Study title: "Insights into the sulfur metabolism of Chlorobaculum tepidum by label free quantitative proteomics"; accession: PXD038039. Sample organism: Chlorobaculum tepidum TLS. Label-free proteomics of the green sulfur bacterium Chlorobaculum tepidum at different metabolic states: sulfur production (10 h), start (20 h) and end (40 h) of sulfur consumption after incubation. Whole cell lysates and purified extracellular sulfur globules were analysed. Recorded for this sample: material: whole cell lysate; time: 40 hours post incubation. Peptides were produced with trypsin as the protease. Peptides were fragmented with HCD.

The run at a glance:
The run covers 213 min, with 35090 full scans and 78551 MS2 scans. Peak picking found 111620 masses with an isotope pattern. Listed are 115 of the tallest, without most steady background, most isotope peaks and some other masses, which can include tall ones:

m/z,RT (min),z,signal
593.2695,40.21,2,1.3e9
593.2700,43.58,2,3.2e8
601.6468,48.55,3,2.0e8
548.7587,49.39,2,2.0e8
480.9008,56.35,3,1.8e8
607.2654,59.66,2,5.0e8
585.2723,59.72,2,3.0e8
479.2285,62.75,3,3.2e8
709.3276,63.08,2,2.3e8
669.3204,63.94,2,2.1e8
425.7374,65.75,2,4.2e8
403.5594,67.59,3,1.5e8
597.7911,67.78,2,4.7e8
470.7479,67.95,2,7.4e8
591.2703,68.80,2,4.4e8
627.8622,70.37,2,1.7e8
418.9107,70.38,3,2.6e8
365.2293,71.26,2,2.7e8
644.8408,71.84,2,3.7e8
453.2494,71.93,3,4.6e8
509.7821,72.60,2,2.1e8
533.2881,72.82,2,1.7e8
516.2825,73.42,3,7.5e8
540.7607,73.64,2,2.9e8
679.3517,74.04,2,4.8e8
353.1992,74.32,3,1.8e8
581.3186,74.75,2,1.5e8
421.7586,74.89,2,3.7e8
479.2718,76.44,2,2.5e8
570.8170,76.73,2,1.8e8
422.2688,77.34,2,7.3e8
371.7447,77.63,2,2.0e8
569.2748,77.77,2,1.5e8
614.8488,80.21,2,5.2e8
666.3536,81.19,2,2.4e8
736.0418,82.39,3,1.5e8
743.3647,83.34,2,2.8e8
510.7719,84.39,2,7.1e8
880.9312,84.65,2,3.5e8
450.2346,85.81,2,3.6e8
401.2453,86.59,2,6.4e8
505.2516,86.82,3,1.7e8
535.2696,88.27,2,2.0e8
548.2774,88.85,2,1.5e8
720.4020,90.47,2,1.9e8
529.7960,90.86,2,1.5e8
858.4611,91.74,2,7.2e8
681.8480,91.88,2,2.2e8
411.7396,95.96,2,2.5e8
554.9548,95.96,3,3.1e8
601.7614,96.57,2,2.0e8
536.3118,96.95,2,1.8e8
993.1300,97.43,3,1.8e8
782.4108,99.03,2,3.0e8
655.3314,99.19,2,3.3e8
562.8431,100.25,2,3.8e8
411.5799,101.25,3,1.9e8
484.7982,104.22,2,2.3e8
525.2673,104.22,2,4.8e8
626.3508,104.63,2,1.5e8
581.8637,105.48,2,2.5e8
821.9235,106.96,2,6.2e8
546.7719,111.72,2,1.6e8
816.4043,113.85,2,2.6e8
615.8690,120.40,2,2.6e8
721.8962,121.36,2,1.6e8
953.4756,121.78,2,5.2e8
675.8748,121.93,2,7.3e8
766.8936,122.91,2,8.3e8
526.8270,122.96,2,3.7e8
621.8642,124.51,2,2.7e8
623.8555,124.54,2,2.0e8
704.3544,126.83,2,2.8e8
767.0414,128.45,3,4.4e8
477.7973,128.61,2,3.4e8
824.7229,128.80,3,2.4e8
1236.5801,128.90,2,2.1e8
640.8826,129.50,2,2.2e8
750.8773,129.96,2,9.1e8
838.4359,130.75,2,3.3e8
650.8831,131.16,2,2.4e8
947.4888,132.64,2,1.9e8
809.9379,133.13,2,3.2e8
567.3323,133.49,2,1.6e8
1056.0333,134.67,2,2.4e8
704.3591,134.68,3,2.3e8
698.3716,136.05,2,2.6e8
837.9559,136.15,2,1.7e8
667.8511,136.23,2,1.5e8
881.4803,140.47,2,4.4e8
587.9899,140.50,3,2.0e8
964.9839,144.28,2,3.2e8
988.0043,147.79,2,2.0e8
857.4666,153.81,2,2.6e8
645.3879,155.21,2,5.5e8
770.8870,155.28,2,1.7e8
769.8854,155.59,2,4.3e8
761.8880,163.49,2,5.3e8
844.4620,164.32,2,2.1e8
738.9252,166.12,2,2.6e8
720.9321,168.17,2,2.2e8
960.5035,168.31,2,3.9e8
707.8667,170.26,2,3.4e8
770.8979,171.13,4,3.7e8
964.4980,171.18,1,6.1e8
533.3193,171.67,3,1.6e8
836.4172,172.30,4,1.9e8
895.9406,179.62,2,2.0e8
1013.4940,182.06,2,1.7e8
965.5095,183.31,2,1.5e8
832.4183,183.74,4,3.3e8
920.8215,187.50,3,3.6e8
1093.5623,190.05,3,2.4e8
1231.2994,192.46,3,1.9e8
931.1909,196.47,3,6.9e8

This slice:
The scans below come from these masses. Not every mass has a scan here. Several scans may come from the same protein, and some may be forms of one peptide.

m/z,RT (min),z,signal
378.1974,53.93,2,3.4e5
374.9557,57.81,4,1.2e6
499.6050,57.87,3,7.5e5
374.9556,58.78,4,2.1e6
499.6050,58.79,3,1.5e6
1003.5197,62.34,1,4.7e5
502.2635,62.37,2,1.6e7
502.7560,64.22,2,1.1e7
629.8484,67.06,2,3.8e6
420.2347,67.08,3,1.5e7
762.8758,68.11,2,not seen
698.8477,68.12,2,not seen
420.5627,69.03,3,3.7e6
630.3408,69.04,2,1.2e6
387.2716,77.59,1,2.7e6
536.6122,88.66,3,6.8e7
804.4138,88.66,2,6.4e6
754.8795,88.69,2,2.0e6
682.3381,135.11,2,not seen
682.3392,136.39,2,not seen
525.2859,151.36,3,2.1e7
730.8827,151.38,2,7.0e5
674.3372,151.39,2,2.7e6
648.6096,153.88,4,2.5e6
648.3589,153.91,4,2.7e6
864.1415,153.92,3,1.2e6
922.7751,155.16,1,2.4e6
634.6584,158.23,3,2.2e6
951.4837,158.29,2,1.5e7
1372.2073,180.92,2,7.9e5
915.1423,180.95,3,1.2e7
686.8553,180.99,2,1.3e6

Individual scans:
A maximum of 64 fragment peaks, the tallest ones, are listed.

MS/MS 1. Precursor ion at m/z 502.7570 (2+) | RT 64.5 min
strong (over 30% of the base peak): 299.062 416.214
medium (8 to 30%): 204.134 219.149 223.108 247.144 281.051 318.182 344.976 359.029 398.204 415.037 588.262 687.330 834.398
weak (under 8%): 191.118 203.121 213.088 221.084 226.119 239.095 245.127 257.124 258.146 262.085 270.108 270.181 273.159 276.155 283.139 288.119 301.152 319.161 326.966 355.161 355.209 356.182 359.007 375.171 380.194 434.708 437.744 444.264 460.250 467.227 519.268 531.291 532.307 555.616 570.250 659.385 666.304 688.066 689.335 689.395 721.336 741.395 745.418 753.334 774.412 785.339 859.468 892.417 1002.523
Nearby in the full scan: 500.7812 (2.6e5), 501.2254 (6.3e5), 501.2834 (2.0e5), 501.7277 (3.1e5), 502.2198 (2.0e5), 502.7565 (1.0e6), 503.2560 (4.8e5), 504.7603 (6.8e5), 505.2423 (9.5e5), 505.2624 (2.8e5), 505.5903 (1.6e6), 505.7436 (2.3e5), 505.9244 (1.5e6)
Peptide call: AVFVGDPN(deam)GK
Assignment confidence: very strong, 99%
Protein: Peroxiredoxin (CT1747, Q8KBN8)
Fragment matches:
204.134,y_2
270.108,int. GDP
301.152,y_3-H2O
318.182,b_3
319.161,y_3
398.204,y_4-H2O
416.214,y_4
570.250,y_6-H2O
588.262,y_6
687.330,y_7
834.398,y_8

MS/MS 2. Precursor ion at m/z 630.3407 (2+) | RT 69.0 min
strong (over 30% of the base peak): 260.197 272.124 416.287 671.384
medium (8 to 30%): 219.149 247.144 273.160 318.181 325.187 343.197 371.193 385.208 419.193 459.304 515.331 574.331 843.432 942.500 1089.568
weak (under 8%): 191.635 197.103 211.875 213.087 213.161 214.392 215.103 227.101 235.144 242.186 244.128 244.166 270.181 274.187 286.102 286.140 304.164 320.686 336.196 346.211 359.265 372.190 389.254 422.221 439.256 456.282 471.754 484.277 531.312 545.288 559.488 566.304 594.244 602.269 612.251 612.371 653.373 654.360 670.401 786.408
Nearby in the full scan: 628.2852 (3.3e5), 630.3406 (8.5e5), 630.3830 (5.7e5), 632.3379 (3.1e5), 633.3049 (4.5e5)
Compared with scan 1, this peptide measures about 255.17 Da heavier. Recurring here: that scan's b_3. Shifted by that mass: that scan's y_2 to 459.304 (y_4 here), y_3 to 574.331 (y_5 here), y_4 to 671.384 (y_6 here), y_6 to 843.432 (y_8 here), y_7 to 942.500 (y_9 here).
Peptide call: AVFVGDPN(deam)GKVR
Assignment confidence: very strong, 99%
Protein: Peroxiredoxin (CT1747, Q8KBN8)
Fragment matches:
272.124,int. VGD
274.187,y_2
304.164,int. FVG
318.181,b_3
336.196,y_6++
346.211,int. VFV
419.193,int. FVGD
422.221,y_8++
459.304,y_4
471.754,y_9++
545.288,y_10++
574.331,y_5
654.360,y_6-NH3
671.384,y_6
786.408,y_7
843.432,y_8
942.500,y_9
1089.568,y_10

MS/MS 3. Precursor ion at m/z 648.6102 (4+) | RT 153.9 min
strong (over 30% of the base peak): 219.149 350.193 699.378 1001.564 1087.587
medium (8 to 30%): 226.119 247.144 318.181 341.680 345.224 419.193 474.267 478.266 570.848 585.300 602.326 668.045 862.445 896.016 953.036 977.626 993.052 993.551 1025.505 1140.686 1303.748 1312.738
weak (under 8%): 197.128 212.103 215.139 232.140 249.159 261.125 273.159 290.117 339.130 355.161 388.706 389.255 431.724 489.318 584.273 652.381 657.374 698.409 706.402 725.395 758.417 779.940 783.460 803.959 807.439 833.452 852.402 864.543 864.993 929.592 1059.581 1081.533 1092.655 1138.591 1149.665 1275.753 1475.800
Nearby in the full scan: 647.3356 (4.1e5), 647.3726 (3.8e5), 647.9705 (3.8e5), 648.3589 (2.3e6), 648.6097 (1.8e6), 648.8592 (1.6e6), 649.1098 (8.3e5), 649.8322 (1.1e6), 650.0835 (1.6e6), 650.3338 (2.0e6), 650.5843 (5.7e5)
Peptide call: AVFVGDPNGKVRLVLYYPQEIGR isolated at M+1
Assignment confidence: very strong, 99%
Protein: Peroxiredoxin (CT1747, Q8KBN8)
Fragment matches:
212.103,int. PN
219.149,int. VF-CO
226.119,int. PQ
232.140,y_2
247.144,int. VF
261.125,int. YP
318.181,b_3
341.680,y_6-NH3++
345.224,y_3
350.193,y_6++
355.161,int. PQE
419.193,int. FVGD
431.724,y_7++
474.267,b_5
585.300,y_5-NH3
602.326,y_5
668.045,y_17+++
699.378,y_6
725.395,y_19+++
758.417,y_20+++
783.460,b_15++
807.439,y_21+++
862.445,y_7
864.993,b_16++
896.016,y_15++
953.036,y_16++
993.052,y_17-NH3++
993.551,y_17-NH3++ 13C
1001.564,y_17++
1025.505,y_8
1087.587,y_19++
1138.591,y_9

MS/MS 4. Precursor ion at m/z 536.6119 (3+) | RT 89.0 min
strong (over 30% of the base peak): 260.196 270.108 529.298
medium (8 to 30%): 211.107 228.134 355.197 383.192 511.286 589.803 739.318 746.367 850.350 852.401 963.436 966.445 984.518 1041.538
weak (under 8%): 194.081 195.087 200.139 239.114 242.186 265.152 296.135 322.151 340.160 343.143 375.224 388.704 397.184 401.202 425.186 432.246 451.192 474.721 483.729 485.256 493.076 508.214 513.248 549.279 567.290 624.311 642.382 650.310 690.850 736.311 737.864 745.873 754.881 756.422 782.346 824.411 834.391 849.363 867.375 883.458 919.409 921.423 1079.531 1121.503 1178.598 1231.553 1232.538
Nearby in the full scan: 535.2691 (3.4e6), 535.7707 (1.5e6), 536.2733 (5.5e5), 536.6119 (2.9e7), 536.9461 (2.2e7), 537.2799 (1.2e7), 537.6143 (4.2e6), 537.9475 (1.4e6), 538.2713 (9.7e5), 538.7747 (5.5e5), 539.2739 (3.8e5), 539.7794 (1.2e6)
Peptide call: VQTTHGPMNIPGDLK
Assignment confidence: very strong, 99%
Protein: Peroxiredoxin (CT1747, Q8KBN8)
Fragment matches:
195.087,int. HG
200.139,a_2
211.107,b_2-NH3
228.134,b_2
239.114,int. TH
242.186,y_2-H2O
260.196,y_2
265.152,y_5++
270.108,int. PGD
296.135,int. THG
322.151,int. TTH-H2O
340.160,int. TTH
343.143,int. PMN
375.224,y_3
383.192,int. IPGD
397.184,int. TTHG
432.246,y_4
474.721,b_9-H2O++
483.729,b_9++
511.286,y_5-H2O
529.298,y_5
549.279,b_5-H2O
567.290,b_5
589.803,y_11++
624.311,b_6
642.382,y_6
690.850,y_13++
745.873,y_14-H2O++
746.367,y_14-NH3++
754.881,y_14++
756.422,y_7
824.411,a_8
834.391,b_8-H2O
852.401,b_8
966.445,b_9
984.518,y_9
1041.538,y_10
1079.531,b_10
1178.598,y_11

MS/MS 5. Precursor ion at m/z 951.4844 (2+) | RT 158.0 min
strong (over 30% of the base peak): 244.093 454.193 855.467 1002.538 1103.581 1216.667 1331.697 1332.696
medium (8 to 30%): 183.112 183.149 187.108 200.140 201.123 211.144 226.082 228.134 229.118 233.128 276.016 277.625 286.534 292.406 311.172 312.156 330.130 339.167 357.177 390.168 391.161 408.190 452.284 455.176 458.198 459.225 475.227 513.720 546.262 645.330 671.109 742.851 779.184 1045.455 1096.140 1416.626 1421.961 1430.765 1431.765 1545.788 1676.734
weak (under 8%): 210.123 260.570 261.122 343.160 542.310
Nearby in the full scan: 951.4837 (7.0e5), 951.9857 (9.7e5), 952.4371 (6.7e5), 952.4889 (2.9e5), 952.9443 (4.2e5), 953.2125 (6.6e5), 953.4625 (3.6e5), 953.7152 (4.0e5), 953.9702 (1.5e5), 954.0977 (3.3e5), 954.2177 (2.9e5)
Peptide call: ENLDVDITFPIVAANDR
Assignment confidence: very strong, 99%
Protein: Peroxiredoxin (CT1747, Q8KBN8)
Fragment matches:
183.149,int. PI-CO
200.140,int. NL-CO
201.123,int. LD-CO
211.144,int. PI
226.082,b_2-H2O
228.134,int. NL
229.118,int. LD
244.093,b_2
330.130,int. DVD
339.167,b_3-H2O
343.160,int. NLD
357.177,b_3
452.284,int. PIVAA
454.193,b_4-H2O
455.176,b_4-NH3
458.198,y_4-NH3
475.227,y_4
546.262,y_5
645.330,y_6
855.467,y_8
1002.538,y_9
1103.581,y_10
1216.667,y_11
1331.697,y_12
1332.696,y_12 13C
1430.765,y_13
1431.765,y_13 13C
1545.788,y_14

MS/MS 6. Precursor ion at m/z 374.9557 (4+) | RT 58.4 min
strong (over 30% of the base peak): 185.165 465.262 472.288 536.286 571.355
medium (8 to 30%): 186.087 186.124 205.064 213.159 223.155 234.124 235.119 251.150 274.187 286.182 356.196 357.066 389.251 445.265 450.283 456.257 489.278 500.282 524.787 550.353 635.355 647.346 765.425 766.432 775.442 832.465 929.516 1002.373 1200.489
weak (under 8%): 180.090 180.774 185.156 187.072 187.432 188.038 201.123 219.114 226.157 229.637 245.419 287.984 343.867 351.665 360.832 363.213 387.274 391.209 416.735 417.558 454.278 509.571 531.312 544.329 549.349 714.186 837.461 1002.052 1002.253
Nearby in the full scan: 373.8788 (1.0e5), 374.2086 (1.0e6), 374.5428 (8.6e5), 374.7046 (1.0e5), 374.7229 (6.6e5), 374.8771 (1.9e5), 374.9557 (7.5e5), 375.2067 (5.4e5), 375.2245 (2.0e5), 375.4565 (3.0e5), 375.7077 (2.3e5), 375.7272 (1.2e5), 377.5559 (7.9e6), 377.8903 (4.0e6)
Peptide call: LGM(ox)LHPGKGTNTVR
Assignment confidence: very strong, 99%
Protein: Peroxiredoxin (CT1747, Q8KBN8)
Fragment matches:
274.187,y_2
356.196,y_10+++
416.735,y_8++
456.257,y_9-H2O++
465.262,y_9++
489.278,y_4
524.787,y_10-H2O++
647.346,y_6
775.442,y_7
832.465,y_8
929.516,y_9

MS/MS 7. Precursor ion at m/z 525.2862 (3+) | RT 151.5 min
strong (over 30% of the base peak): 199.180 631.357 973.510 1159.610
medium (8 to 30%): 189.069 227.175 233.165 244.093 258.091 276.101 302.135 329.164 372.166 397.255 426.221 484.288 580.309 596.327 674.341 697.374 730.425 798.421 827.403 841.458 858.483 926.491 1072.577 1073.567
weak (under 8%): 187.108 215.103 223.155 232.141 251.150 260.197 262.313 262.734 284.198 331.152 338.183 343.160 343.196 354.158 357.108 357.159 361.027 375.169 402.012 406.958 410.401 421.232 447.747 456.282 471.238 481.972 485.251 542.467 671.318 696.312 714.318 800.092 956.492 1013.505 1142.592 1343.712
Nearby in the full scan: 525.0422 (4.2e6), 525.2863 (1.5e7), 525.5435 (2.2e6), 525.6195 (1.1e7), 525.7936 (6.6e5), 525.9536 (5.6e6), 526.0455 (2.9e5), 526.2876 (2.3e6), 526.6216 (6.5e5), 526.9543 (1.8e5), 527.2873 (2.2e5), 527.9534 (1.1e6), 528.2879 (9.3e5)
Peptide call: LIGMSVDQVFSHIK
Assignment confidence: very strong, 99%
Protein: Peroxiredoxin (CT1747, Q8KBN8)
Fragment matches:
187.108,int. SV
189.069,int. GM
199.180,a_2
215.103,int. VD
223.155,int. HI-CO
227.175,b_2
244.093,int. DQ
251.150,int. HI
258.091,int. GMS-H2O
260.197,y_2
276.101,int. GMS
284.198,b_3
302.135,int. SVD
338.183,int. SHI
343.160,int. VDQ
354.158,int. FSH-H2O
372.166,int. FSH
375.169,int. GMSV
397.255,y_3
421.232,y_7-NH3++
471.238,int. VFSH
484.288,y_4
485.251,int. FSHI
580.309,y_10++
631.357,y_5
674.341,y_12++
730.425,y_6
827.403,b_8-NH3
841.458,y_7-NH3
858.483,y_7
956.492,y_8-NH3
973.510,y_8
1072.577,y_9
1142.592,y_10-NH3
1159.610,y_10
Likely also present: LFGGGDALKVDLITTAVGHGR, 4+, precursor 525.04. Ions: y_2 232.141, y_4 426.221, y_6 596.327, y_7 697.374, y_8 798.421, b_11 1073.567

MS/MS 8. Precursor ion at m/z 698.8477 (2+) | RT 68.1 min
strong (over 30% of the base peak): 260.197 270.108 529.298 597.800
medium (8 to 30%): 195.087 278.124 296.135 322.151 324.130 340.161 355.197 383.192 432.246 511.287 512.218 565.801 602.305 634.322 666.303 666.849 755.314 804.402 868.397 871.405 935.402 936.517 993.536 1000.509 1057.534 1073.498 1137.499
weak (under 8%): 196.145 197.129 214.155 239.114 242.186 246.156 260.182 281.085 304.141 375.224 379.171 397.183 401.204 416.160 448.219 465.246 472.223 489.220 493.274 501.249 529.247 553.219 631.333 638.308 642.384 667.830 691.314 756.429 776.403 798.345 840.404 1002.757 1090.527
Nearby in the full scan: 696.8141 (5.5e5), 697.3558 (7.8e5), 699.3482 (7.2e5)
Relative to scan 4, this peptide measures about 211.13 Da lighter. Recurring here: scan 4's y_2, y_3, y_4, y_5, y_6 and y_7. Shifted by that mass: scan 4's b_9 to 755.314 (b_7 here), b_10 to 868.397 (b_8 here).
Peptide call: TTHGPM(ox)NIPGDLK
Assignment confidence: very strong, 98%
Protein: Peroxiredoxin (CT1747, Q8KBN8)
Fragment matches:
195.087,int. HG
239.114,int. TH
242.186,y_2-H2O
260.197,y_2
270.108,int. PGD
278.124,int. THG-H2O
296.135,int. THG
322.151,b_3-H2O
340.161,b_3
375.224,y_3
379.171,b_4-H2O
383.192,int. IPGD
397.183,b_4
416.160,int. GPM(ox)N
432.246,y_4
472.223,int. PM(ox)NI
511.287,y_5-H2O
529.298,y_5
565.801,y_11-CH4SO++
597.800,y_11++
642.384,y_6
666.849,p-CH4SO++
691.314,b_7-CH4SO
755.314,b_7
756.429,y_7
804.402,b_8-CH4SO
840.404,a_8
868.397,b_8
936.517,y_9-CH4SO
993.536,y_10-CH4SO
1000.509,y_9
1057.534,y_10
1073.498,b_11-CH4SO
1137.499,b_11

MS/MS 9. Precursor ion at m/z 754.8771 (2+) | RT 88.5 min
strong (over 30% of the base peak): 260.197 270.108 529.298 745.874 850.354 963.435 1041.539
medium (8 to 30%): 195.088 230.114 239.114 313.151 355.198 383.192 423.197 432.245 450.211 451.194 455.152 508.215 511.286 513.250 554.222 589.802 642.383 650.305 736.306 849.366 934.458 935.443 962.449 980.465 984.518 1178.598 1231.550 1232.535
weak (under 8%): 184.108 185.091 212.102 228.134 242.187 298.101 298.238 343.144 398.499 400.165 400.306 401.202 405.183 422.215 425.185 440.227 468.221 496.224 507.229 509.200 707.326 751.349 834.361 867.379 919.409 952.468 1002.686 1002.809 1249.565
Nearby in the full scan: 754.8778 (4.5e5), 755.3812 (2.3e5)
Relative to scan 4, the neutral mass is about 99.07 Da lighter. The two peak together, so the shorter may have broken off the longer in the ion source. Shared peaks include scan 4's y_2, y_4, y_5, y_6, y_9, y_10, y_11 and y_11++. Moved by the same mass: scan 4's b_5 to 468.221 (b_4 here), b_9 to 867.379 (b_8 here), b_10 to 980.465 (b_9 here).
Peptide call: QTTHGPMNIPGDLK
Assignment confidence: very strong, 99%
Protein: Peroxiredoxin (CT1747, Q8KBN8)
Fragment matches:
195.088,int. HG
212.102,b_2-H2O
228.134,int. NI
230.114,b_2
239.114,int. TH
242.187,y_2-H2O
260.197,y_2
270.108,int. PGD
313.151,b_3-H2O
343.144,int. PMN
383.192,int. IPGD
400.165,int. GPMN
425.185,b_8-H2O++
432.245,y_4
440.227,a_4
450.211,b_4-H2O
451.194,b_4-NH3
468.221,b_4
507.229,b_5-H2O
508.215,b_5-NH3
511.286,y_5-H2O
529.298,y_5
589.802,y_11++
642.383,y_6
736.306,b_7-NH3
745.874,p-H2O++
849.366,b_8-H2O
850.354,b_8-NH3
867.379,b_8
952.468,a_9
962.449,b_9-H2O
963.435,b_9-NH3
980.465,b_9
984.518,y_9
1041.539,y_10
1178.598,y_11
1231.550,b_12-H2O
1232.535,b_12-NH3
1249.565,b_12

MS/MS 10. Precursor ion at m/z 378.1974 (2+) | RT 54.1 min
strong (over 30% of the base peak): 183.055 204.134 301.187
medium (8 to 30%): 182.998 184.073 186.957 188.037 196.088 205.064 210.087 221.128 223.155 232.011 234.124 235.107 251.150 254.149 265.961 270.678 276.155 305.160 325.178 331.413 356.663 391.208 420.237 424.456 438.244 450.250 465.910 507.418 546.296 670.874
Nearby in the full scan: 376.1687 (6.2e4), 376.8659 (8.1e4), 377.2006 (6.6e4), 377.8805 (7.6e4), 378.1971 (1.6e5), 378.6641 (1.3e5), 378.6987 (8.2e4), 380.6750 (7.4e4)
Peptide call: GM(ox)LHPGK
Assignment confidence: very strong, 98%
Protein: Peroxiredoxin (CT1747, Q8KBN8)
Fragment matches:
204.134,y_2
205.064,b_2
254.149,b_3-CH4SO
301.187,y_3
391.208,b_4-CH4SO
420.237,y_4-H2O
438.244,y_4

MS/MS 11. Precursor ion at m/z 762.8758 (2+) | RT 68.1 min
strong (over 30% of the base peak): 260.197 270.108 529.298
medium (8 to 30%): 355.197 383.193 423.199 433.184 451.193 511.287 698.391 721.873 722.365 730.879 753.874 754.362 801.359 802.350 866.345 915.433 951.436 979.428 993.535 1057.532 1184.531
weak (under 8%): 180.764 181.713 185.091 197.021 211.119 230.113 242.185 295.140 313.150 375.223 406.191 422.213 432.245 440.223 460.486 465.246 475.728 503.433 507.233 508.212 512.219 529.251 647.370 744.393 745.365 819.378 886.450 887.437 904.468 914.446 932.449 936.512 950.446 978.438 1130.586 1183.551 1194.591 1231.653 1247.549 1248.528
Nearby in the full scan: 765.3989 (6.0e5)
Against scan 9, the neutral mass is about 16.00 Da heavier. Recurring here: that scan's b_2, y_2, y_4 and y_5. Shifted by that mass: scan 9's y_10 to 1057.532, y_11 to 1194.591.
Peptide call: QTTHGPM(ox)NIPGDLK
Assignment confidence: very strong, 98%
Protein: Peroxiredoxin (CT1747, Q8KBN8)
Fragment matches:
230.113,b_2
242.185,y_2-H2O
260.197,y_2
270.108,int. PGD
313.150,b_3-H2O
375.223,y_3
383.193,int. IPGD
432.245,y_4
433.184,b_8-H2O++
451.193,b_4-NH3
507.233,b_5-H2O
508.212,b_5-NH3
511.287,y_5-H2O
529.298,y_5
730.879,p-CH4SO++
753.874,p-H2O++
754.362,p-NH3++
819.378,b_8-CH4SO
866.345,b_8-NH3
936.512,y_9-CH4SO
978.438,b_9-H2O
979.428,b_9-NH3
993.535,y_10-CH4SO
1057.532,y_10
1194.591,y_11
1247.549,b_12-H2O
1248.528,b_12-NH3

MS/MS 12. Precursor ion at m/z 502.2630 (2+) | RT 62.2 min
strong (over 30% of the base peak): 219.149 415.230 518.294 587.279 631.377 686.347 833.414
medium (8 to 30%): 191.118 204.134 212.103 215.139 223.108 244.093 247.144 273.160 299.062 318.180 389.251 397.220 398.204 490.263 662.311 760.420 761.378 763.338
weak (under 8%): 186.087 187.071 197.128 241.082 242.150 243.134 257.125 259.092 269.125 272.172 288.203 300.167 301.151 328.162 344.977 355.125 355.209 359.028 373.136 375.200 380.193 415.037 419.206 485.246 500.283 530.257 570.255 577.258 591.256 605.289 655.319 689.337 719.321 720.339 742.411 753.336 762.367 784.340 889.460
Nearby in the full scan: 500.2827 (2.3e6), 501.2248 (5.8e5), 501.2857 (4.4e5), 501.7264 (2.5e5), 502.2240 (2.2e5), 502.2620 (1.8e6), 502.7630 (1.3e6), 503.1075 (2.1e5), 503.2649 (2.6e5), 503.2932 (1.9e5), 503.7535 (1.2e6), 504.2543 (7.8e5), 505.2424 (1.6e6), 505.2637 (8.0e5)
Relative to scan 1, this peptide measures about 0.99 Da lighter. Shared peaks include that scan's b_3 and y_2. Shifted by that mass: scan 1's y_4 to 415.230, y_6 to 587.279, y_8 to 833.414.
Peptide call: AVFVGDPNGK
Assignment confidence: very strong, 99%
Protein: Peroxiredoxin (CT1747, Q8KBN8)
Fragment matches:
204.134,y_2
269.125,int. PNG
300.167,b_3-H2O
301.151,y_3-NH3
318.180,b_3
397.220,y_4-H2O
398.204,y_4-NH3
415.230,y_4
530.257,y_5
570.255,y_6-NH3
587.279,y_6
686.347,b_7
833.414,y_8
Likely also present: EIVGDSIDR, 2+, precursor 502.26. Ions: b_2 243.134, y_4 490.263, y_5 605.289, y_6 662.311, y_7 761.378

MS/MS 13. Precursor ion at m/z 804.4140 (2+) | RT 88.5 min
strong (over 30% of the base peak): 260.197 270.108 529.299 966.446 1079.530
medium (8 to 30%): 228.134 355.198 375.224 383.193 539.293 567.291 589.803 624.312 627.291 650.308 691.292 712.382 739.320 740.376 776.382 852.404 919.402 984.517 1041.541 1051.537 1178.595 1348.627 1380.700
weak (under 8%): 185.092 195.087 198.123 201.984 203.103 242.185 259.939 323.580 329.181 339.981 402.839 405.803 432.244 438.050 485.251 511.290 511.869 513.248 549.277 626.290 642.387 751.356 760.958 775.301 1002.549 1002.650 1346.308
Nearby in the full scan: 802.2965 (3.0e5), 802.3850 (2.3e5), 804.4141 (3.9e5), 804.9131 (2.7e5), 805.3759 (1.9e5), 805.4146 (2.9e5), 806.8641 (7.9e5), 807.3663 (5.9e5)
The same neutral mass as scan 4, at another charge. Shared peaks include scan 4's y_3, y_4, y_5, y_6, y_9, y_10, y_11 and y_11++.
Peptide call: VQTTHGPMNIPGDLK
Assignment confidence: very strong, 99%
Protein: Peroxiredoxin (CT1747, Q8KBN8)
Fragment matches:
185.092,int. TT-H2O
195.087,int. HG
203.103,int. TT
228.134,b_2
242.185,y_2-H2O
260.197,y_2
270.108,int. PGD
329.181,b_3
375.224,y_3
383.193,int. IPGD
432.244,y_4
511.290,y_5-H2O
529.299,y_5
539.293,a_5
549.277,b_5-H2O
567.291,b_5
589.803,y_11++
624.312,b_6
642.387,y_6
852.404,b_8
966.446,b_9
984.517,y_9
1041.541,y_10
1051.537,a_10
1079.530,b_10
1178.595,y_11
1348.627,b_13
1380.700,y_13

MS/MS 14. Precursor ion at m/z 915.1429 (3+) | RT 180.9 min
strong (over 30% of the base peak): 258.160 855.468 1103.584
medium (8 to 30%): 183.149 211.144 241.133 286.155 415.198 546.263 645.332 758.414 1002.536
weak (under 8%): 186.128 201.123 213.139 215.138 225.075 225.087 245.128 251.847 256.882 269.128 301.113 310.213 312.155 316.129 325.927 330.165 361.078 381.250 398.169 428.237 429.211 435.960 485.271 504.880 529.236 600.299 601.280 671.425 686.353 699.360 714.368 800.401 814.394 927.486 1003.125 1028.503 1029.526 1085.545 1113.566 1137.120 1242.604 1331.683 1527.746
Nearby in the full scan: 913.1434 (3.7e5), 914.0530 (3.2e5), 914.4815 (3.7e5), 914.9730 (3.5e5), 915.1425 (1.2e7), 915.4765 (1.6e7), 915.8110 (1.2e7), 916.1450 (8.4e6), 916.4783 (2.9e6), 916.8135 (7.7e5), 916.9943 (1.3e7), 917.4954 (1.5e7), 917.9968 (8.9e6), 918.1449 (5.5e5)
Against scan 5, the neutral mass is about 841.45 Da heavier. Recurring here: that scan's y_5, y_6, y_8, y_9, y_10 and y_12. Moved by the same mass: scan 5's b_2 to 1085.545 (b_8 here).
Peptide call: WVEWIKENLDVDITFPIVAANDR
Assignment confidence: very strong, 99%
Protein: Peroxiredoxin (CT1747, Q8KBN8)
Fragment matches:
183.149,int. PI-CO
211.144,int. PI
215.138,int. IT
245.128,int. FP
258.160,a_2
286.155,b_2
301.113,int. AND
310.213,int. PIV
312.155,int. DIT-H2O
316.129,int. EW
330.165,int. DIT
381.250,int. PIVA
415.198,b_3
428.237,y_8++
429.211,int. EWI
485.271,int. IKEN
529.236,y_5-NH3
546.263,y_5
601.280,b_4
645.332,y_6
758.414,y_7
855.468,y_8
1002.536,y_9
1085.545,b_8
1103.584,y_10
1331.683,y_12
1527.746,b_12

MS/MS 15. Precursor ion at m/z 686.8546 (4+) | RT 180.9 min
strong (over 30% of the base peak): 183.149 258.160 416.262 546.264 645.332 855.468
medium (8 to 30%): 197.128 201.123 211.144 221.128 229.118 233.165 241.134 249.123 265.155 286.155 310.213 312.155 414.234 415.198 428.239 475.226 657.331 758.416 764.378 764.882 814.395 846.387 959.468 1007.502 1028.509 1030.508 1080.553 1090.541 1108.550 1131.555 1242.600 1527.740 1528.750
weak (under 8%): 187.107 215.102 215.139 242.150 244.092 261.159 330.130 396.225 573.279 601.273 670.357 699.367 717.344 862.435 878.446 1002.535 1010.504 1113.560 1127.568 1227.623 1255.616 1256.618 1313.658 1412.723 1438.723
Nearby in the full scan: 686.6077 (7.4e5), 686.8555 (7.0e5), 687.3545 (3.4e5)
Peptide call: WVEWIKENLDVDITFPIVAANDR isolated at M+1
Assignment confidence: strong, 90%
Protein: Peroxiredoxin (CT1747, Q8KBN8)
Fragment matches:
183.149,int. PI-CO
187.107,int. DV-CO
197.128,int. IT-H2O
201.123,int. VE-CO
211.144,int. PI
215.102,int. DV
215.139,int. IT
221.128,int. TF-CO
229.118,int. VE
242.150,int. VAA
244.092,int. EN
249.123,int. TF
258.160,a_2
286.155,b_2
310.213,int. PIV
330.130,int. DVD
415.198,b_3
428.239,y_8++
475.226,y_4
546.264,y_5
573.279,a_4
601.273,b_4
645.332,y_6
657.331,b_10++
758.416,y_7
764.378,b_12++
764.882,y_14-NH3++
855.468,y_8
862.435,b_14-H2O++
878.446,y_16-NH3++
1002.535,y_9
1313.658,b_10
1412.723,b_11
1527.740,b_12
1528.750,b_12 13C

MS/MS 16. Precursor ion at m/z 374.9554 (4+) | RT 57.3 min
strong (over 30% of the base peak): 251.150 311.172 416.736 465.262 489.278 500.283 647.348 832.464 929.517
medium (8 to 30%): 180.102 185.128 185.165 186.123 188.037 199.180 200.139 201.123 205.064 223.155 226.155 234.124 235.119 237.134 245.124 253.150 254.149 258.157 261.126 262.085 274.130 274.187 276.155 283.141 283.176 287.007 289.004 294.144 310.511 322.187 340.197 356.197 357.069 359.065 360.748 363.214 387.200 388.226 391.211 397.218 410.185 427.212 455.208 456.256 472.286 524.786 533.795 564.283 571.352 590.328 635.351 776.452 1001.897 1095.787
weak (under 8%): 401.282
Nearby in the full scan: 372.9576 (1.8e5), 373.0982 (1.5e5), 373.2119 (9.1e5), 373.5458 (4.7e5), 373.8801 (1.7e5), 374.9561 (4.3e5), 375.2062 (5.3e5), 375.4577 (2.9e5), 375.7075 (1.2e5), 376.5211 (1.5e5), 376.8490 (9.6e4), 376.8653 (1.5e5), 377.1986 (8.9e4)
Same precursor as scan 6. Recurring here: scan 6's y_2, y_4, y_6, y_8, y_8++, y_9, y_9++ and y_10+++.
Peptide call: LGM(ox)LHPGKGTNTVR
Assignment confidence: very strong, 99%
Protein: Peroxiredoxin (CT1747, Q8KBN8)
Fragment matches:
254.149,b_3-CH4SO
274.187,y_2
283.176,int. PGK
310.511,y_9+++
340.197,int. PGKG
356.197,y_10+++
388.226,y_7++
416.736,y_8++
455.208,int. GM(ox)LH
456.256,y_9-H2O++
465.262,y_9++
489.278,y_4
524.786,y_10-H2O++
533.795,y_10++
590.328,y_5
647.348,y_6
832.464,y_8
929.517,y_9

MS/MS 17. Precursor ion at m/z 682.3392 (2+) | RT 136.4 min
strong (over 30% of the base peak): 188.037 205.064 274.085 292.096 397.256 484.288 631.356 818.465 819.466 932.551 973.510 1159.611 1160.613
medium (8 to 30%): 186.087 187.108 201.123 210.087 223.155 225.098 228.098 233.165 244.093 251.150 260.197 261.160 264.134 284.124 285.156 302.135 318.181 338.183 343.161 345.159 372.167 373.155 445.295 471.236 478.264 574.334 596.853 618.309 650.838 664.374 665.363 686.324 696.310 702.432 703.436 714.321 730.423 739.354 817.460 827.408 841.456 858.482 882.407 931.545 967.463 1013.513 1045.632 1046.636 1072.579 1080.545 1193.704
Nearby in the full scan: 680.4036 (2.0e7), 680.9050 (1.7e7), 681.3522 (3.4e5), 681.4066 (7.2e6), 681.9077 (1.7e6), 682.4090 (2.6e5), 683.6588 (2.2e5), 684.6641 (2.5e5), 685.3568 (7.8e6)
Compared with scan 7, the neutral mass is about 210.17 Da lighter. The peaks in common include that scan's y_3, y_4, y_5, y_6, y_7, y_8, y_9 and y_10.
Peptide call: GM(ox)SVDQVFSHIK
Assignment confidence: very strong, 99%
Protein: Peroxiredoxin (CT1747, Q8KBN8)
Fragment matches:
187.108,int. SV
205.064,b_2
223.155,int. HI-CO
225.098,int. SH
228.098,b_3-CH4SO
244.093,int. DQ
251.150,int. HI
260.197,y_2
274.085,b_3-H2O
284.124,int. SVD-H2O
292.096,b_3
302.135,int. SVD
338.183,int. SHI
343.161,int. VDQ
372.167,int. FSH
373.155,b_4-H2O
397.256,y_3
471.236,int. VFSH
484.288,y_4
631.356,y_5
730.423,y_6
841.456,y_7-NH3
858.482,y_7
973.510,y_8
1072.579,y_9
1159.611,y_10
1160.613,y_10 13C

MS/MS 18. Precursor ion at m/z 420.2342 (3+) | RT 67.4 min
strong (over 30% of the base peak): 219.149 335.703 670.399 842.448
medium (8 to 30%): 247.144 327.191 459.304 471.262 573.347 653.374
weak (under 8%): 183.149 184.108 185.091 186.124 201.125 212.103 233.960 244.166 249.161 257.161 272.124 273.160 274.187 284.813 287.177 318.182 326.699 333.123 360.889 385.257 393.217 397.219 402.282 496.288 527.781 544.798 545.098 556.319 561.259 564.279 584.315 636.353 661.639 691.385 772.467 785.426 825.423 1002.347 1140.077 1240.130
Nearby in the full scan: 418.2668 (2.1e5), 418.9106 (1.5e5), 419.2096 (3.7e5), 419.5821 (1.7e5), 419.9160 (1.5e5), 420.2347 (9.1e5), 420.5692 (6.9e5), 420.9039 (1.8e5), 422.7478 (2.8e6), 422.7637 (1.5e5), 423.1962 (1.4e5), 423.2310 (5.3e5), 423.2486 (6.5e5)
Relative to scan 2, the neutral mass is about 0.99 Da lighter. Shared peaks include scan 2's b_3, y_2 and y_4. Shifted by that mass, divided by the ion's charge: scan 2's y_5 to 573.347, y_6 to 670.399, y_6++ to 335.703, y_7 to 785.426, y_8 to 842.448.
Peptide call: AVFVGDPNGKVR
Assignment confidence: very strong, 99%
Protein: Peroxiredoxin (CT1747, Q8KBN8)
Fragment matches:
184.108,int. PN-CO
186.124,int. GK
212.103,int. PN
219.149,int. VF-CO
247.144,int. VF
257.161,y_2-NH3
272.124,int. VGD
274.187,y_2
287.177,y_5++
318.182,b_3
327.191,y_6-NH3++
335.703,y_6++
385.257,y_3-NH3
393.217,y_7++
397.219,int. PNGK
402.282,y_3
459.304,y_4
471.262,y_9++
496.288,int. PNGKV
544.798,y_10++
556.319,y_5-NH3
573.347,y_5
653.374,y_6-NH3
670.399,y_6
785.426,y_7
825.423,y_8-NH3
842.448,y_8

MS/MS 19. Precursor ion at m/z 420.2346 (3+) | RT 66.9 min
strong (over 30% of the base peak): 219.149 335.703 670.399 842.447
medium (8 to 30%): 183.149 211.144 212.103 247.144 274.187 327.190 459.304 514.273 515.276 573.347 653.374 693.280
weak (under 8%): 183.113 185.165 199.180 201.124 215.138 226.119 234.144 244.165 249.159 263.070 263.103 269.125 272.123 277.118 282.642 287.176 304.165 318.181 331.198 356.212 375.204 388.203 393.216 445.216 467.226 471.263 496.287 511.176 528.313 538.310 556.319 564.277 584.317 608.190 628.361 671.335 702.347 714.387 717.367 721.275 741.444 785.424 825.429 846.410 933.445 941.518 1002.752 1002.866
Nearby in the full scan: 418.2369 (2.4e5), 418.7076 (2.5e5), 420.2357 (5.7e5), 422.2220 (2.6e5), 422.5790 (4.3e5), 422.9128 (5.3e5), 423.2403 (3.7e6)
Same precursor as scan 18. Recurring here: that scan's y_5, y_5++, y_6, y_6++, y_7, y_7++, y_8 and y_9++.
Peptide call: AVFVGDPNGKVR
Assignment confidence: very strong, 99%
Protein: Peroxiredoxin (CT1747, Q8KBN8)
Fragment matches:
212.103,int. PN
219.149,int. VF-CO
247.144,int. VF
269.125,int. PNG
272.123,int. VGD
274.187,y_2
287.176,y_5++
304.165,int. FVG
318.181,b_3
327.190,y_6-NH3++
335.703,y_6++
393.216,y_7++
459.304,y_4
471.263,y_9++
496.287,int. PNGKV
556.319,y_5-NH3
573.347,y_5
653.374,y_6-NH3
670.399,y_6
785.424,y_7
825.429,y_8-NH3
842.447,y_8
941.518,y_9

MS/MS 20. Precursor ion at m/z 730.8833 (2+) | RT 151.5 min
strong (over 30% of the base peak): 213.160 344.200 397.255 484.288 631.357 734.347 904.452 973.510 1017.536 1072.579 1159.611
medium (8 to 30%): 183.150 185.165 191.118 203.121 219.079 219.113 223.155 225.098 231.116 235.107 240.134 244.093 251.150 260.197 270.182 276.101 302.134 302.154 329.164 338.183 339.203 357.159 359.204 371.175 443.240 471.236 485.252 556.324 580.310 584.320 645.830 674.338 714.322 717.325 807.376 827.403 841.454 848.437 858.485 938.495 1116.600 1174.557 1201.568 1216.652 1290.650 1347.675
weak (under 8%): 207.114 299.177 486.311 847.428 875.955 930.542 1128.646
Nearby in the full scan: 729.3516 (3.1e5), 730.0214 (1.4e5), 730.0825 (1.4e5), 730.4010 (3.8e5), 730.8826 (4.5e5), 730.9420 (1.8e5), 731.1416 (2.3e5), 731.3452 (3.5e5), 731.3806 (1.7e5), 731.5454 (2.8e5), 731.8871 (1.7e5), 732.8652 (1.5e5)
Compared with scan 7, the neutral mass is about 113.08 Da lighter. The two peak together, so the shorter may have broken off the longer in the ion source. Shared peaks include scan 7's y_4, y_5, y_7, y_8, y_9, y_10, y_10++ and y_12++.
Peptide call: IGMSVDQVFSHIK
Assignment confidence: very strong, 99%
Protein: Peroxiredoxin (CT1747, Q8KBN8)
Fragment matches:
260.197,y_2
276.101,int. GMS
302.134,int. SVD
302.154,b_3
338.183,int. SHI
371.175,b_4-H2O
397.255,y_3
471.236,int. VFSH
484.288,y_4
485.252,int. FSHI
580.310,y_10++
631.357,y_5
645.830,y_11++
674.338,y_12++
841.454,y_7-NH3
858.485,y_7
973.510,y_8
1072.579,y_9
1159.611,y_10
1201.568,b_11
1290.650,y_11
1347.675,y_12

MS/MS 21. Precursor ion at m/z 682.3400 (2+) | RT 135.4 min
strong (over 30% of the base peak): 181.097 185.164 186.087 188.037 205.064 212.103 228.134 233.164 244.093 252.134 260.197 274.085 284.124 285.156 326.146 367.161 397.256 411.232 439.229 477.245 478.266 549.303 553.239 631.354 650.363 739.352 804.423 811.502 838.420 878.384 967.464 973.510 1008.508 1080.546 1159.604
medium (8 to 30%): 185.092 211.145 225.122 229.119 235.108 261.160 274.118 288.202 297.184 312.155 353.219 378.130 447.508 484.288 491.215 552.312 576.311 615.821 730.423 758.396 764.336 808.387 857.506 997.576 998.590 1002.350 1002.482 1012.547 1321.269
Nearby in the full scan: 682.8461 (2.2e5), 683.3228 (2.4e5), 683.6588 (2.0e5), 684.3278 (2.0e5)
Same precursor as scan 17. Shared peaks include scan 17's b_2, y_2, y_3, y_4, y_5, y_6, y_8 and y_10.
Peptide call: GM(ox)SVDQVFSHIK
Assignment confidence: very strong, 99%
Protein: Peroxiredoxin (CT1747, Q8KBN8)
Fragment matches:
205.064,b_2
260.197,y_2
274.085,b_3-H2O
397.256,y_3
484.288,y_4
631.354,y_5
730.423,y_6
973.510,y_8
1159.604,y_10

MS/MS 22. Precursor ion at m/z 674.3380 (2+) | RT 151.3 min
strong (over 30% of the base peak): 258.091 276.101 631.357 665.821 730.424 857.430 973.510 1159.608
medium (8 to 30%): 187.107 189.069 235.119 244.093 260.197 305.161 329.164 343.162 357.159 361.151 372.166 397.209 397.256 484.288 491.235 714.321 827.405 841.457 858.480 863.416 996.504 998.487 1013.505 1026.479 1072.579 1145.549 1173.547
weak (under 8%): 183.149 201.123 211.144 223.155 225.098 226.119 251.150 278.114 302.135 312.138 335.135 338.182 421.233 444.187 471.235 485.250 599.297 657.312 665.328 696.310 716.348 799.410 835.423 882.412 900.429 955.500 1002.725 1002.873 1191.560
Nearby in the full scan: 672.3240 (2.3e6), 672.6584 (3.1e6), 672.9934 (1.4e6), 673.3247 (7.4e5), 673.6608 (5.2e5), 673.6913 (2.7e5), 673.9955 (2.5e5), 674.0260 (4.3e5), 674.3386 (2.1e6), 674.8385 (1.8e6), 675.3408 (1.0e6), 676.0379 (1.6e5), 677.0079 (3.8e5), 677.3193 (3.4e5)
Relative to scan 17, this peptide measures about 16.00 Da lighter. Shared peaks include scan 17's y_3, y_4, y_5, y_6, y_7, y_8, y_9 and y_10. Moved by the same mass: scan 17's b_3 to 276.101.
Peptide call: GMSVDQVFSHIK
Assignment confidence: very strong, 99%
Protein: Peroxiredoxin (CT1747, Q8KBN8)
Fragment matches:
187.107,int. SV
189.069,b_2
223.155,int. HI-CO
225.098,int. SH
244.093,int. DQ
251.150,int. HI
258.091,b_3-H2O
260.197,y_2
276.101,b_3
302.135,int. SVD
338.182,int. SHI
343.162,int. VDQ
357.159,b_4-H2O
372.166,int. FSH
397.256,y_3
421.233,y_7-NH3++
471.235,int. VFSH
484.288,y_4
485.250,int. FSHI
631.357,y_5
665.328,p-H2O++
665.821,p-NH3++
730.424,y_6
841.457,y_7-NH3
858.480,y_7
955.500,y_8-H2O
973.510,y_8
1072.579,y_9
1159.608,y_10

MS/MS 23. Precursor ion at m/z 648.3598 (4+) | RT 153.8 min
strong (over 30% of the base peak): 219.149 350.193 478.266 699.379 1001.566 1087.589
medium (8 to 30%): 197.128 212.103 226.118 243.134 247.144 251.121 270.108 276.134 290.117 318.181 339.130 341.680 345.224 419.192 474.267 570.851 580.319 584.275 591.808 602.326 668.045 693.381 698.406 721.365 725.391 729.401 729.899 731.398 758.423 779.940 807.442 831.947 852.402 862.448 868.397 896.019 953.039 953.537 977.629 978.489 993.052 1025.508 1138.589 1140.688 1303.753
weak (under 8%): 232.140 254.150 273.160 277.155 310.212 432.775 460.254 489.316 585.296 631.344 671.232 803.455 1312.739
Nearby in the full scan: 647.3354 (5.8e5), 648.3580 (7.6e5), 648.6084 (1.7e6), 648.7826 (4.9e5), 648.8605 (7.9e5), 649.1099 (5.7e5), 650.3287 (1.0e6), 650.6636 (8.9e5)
Compared with scan 19, this peptide measures about 1331.73 Da heavier. The peaks in common include that scan's b_3. Moved by the same mass, divided by the ion's charge: scan 19's y_5++ to 953.039 (y_16++ here), y_6++ to 1001.566 (y_17++ here).
Peptide call: AVFVGDPNGKVRLVLYYPQEIGR
Assignment confidence: very strong, 99%
Protein: Peroxiredoxin (CT1747, Q8KBN8)
Fragment matches:
212.103,int. PN
219.149,int. VF-CO
226.118,int. PQ
232.140,y_2
243.134,int. EI
247.144,int. VF
270.108,int. GDP
277.155,int. LY
318.181,b_3
341.680,y_6-NH3++
345.224,y_3
350.193,y_6++
419.192,int. FVGD
474.267,b_5
585.296,y_5-NH3
602.326,y_5
668.045,y_17+++
699.379,y_6
725.391,y_19+++
758.423,y_20+++
803.455,y_13++
807.442,y_21+++
862.448,y_7
896.019,y_15++
953.039,y_16++
953.537,y_16++ 13C
993.052,y_17-NH3++
1001.566,y_17++
1025.508,y_8
1087.589,y_19++
1138.589,y_9

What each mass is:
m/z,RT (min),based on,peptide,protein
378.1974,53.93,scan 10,GM(ox)LHPGK,CT1747
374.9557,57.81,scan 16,LGM(ox)LHPGKGTNTVR,CT1747
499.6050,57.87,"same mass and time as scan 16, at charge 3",LGM(ox)LHPGKGTNTVR,CT1747
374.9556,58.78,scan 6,LGM(ox)LHPGKGTNTVR,CT1747
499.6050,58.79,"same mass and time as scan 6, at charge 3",LGM(ox)LHPGKGTNTVR,CT1747
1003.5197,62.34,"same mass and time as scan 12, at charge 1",AVFVGDPNGK,CT1747
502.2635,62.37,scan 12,AVFVGDPNGK,CT1747
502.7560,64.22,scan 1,AVFVGDPN(deam)GK,CT1747
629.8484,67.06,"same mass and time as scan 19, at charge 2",AVFVGDPNGKVR,CT1747
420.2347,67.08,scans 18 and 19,AVFVGDPNGKVR,CT1747
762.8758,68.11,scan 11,QTTHGPM(ox)NIPGDLK,CT1747
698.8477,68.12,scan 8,TTHGPM(ox)NIPGDLK,CT1747
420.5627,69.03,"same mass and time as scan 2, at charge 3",AVFVGDPN(deam)GKVR,CT1747
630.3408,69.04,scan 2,AVFVGDPN(deam)GKVR,CT1747
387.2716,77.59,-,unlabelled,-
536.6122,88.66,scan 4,VQTTHGPMNIPGDLK,CT1747
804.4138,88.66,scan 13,VQTTHGPMNIPGDLK,CT1747
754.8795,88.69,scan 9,QTTHGPMNIPGDLK,CT1747
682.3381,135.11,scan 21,GM(ox)SVDQVFSHIK,CT1747
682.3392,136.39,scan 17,GM(ox)SVDQVFSHIK,CT1747
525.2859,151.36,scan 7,LIGMSVDQVFSHIK,CT1747
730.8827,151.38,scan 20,IGMSVDQVFSHIK,CT1747
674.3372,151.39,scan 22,GMSVDQVFSHIK,CT1747
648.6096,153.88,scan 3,AVFVGDPNGKVRLVLYYPQEIGR isolated at M+1,CT1747
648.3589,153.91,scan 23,AVFVGDPNGKVRLVLYYPQEIGR,CT1747
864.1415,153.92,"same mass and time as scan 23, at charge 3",AVFVGDPNGKVRLVLYYPQEIGR,CT1747
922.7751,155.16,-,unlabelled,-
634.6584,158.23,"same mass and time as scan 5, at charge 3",ENLDVDITFPIVAANDR,CT1747
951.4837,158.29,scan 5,ENLDVDITFPIVAANDR,CT1747
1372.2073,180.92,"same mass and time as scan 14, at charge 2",WVEWIKENLDVDITFPIVAANDR,CT1747
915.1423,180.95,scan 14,WVEWIKENLDVDITFPIVAANDR,CT1747
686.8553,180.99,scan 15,WVEWIKENLDVDITFPIVAANDR isolated at M+1,CT1747

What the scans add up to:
- Scans 1, 2, 3, 4, 5, 6, 7, 8, 9, 10, 11, 12, 13, 14, 15, 16, 17, 18, 19, 20, 21, 22 and 23: 13 peptides of Peroxiredoxin (CT1747, Q8KBN8). These scans cover residues 13-27, 65-101 and 106-142 of its 211 residues.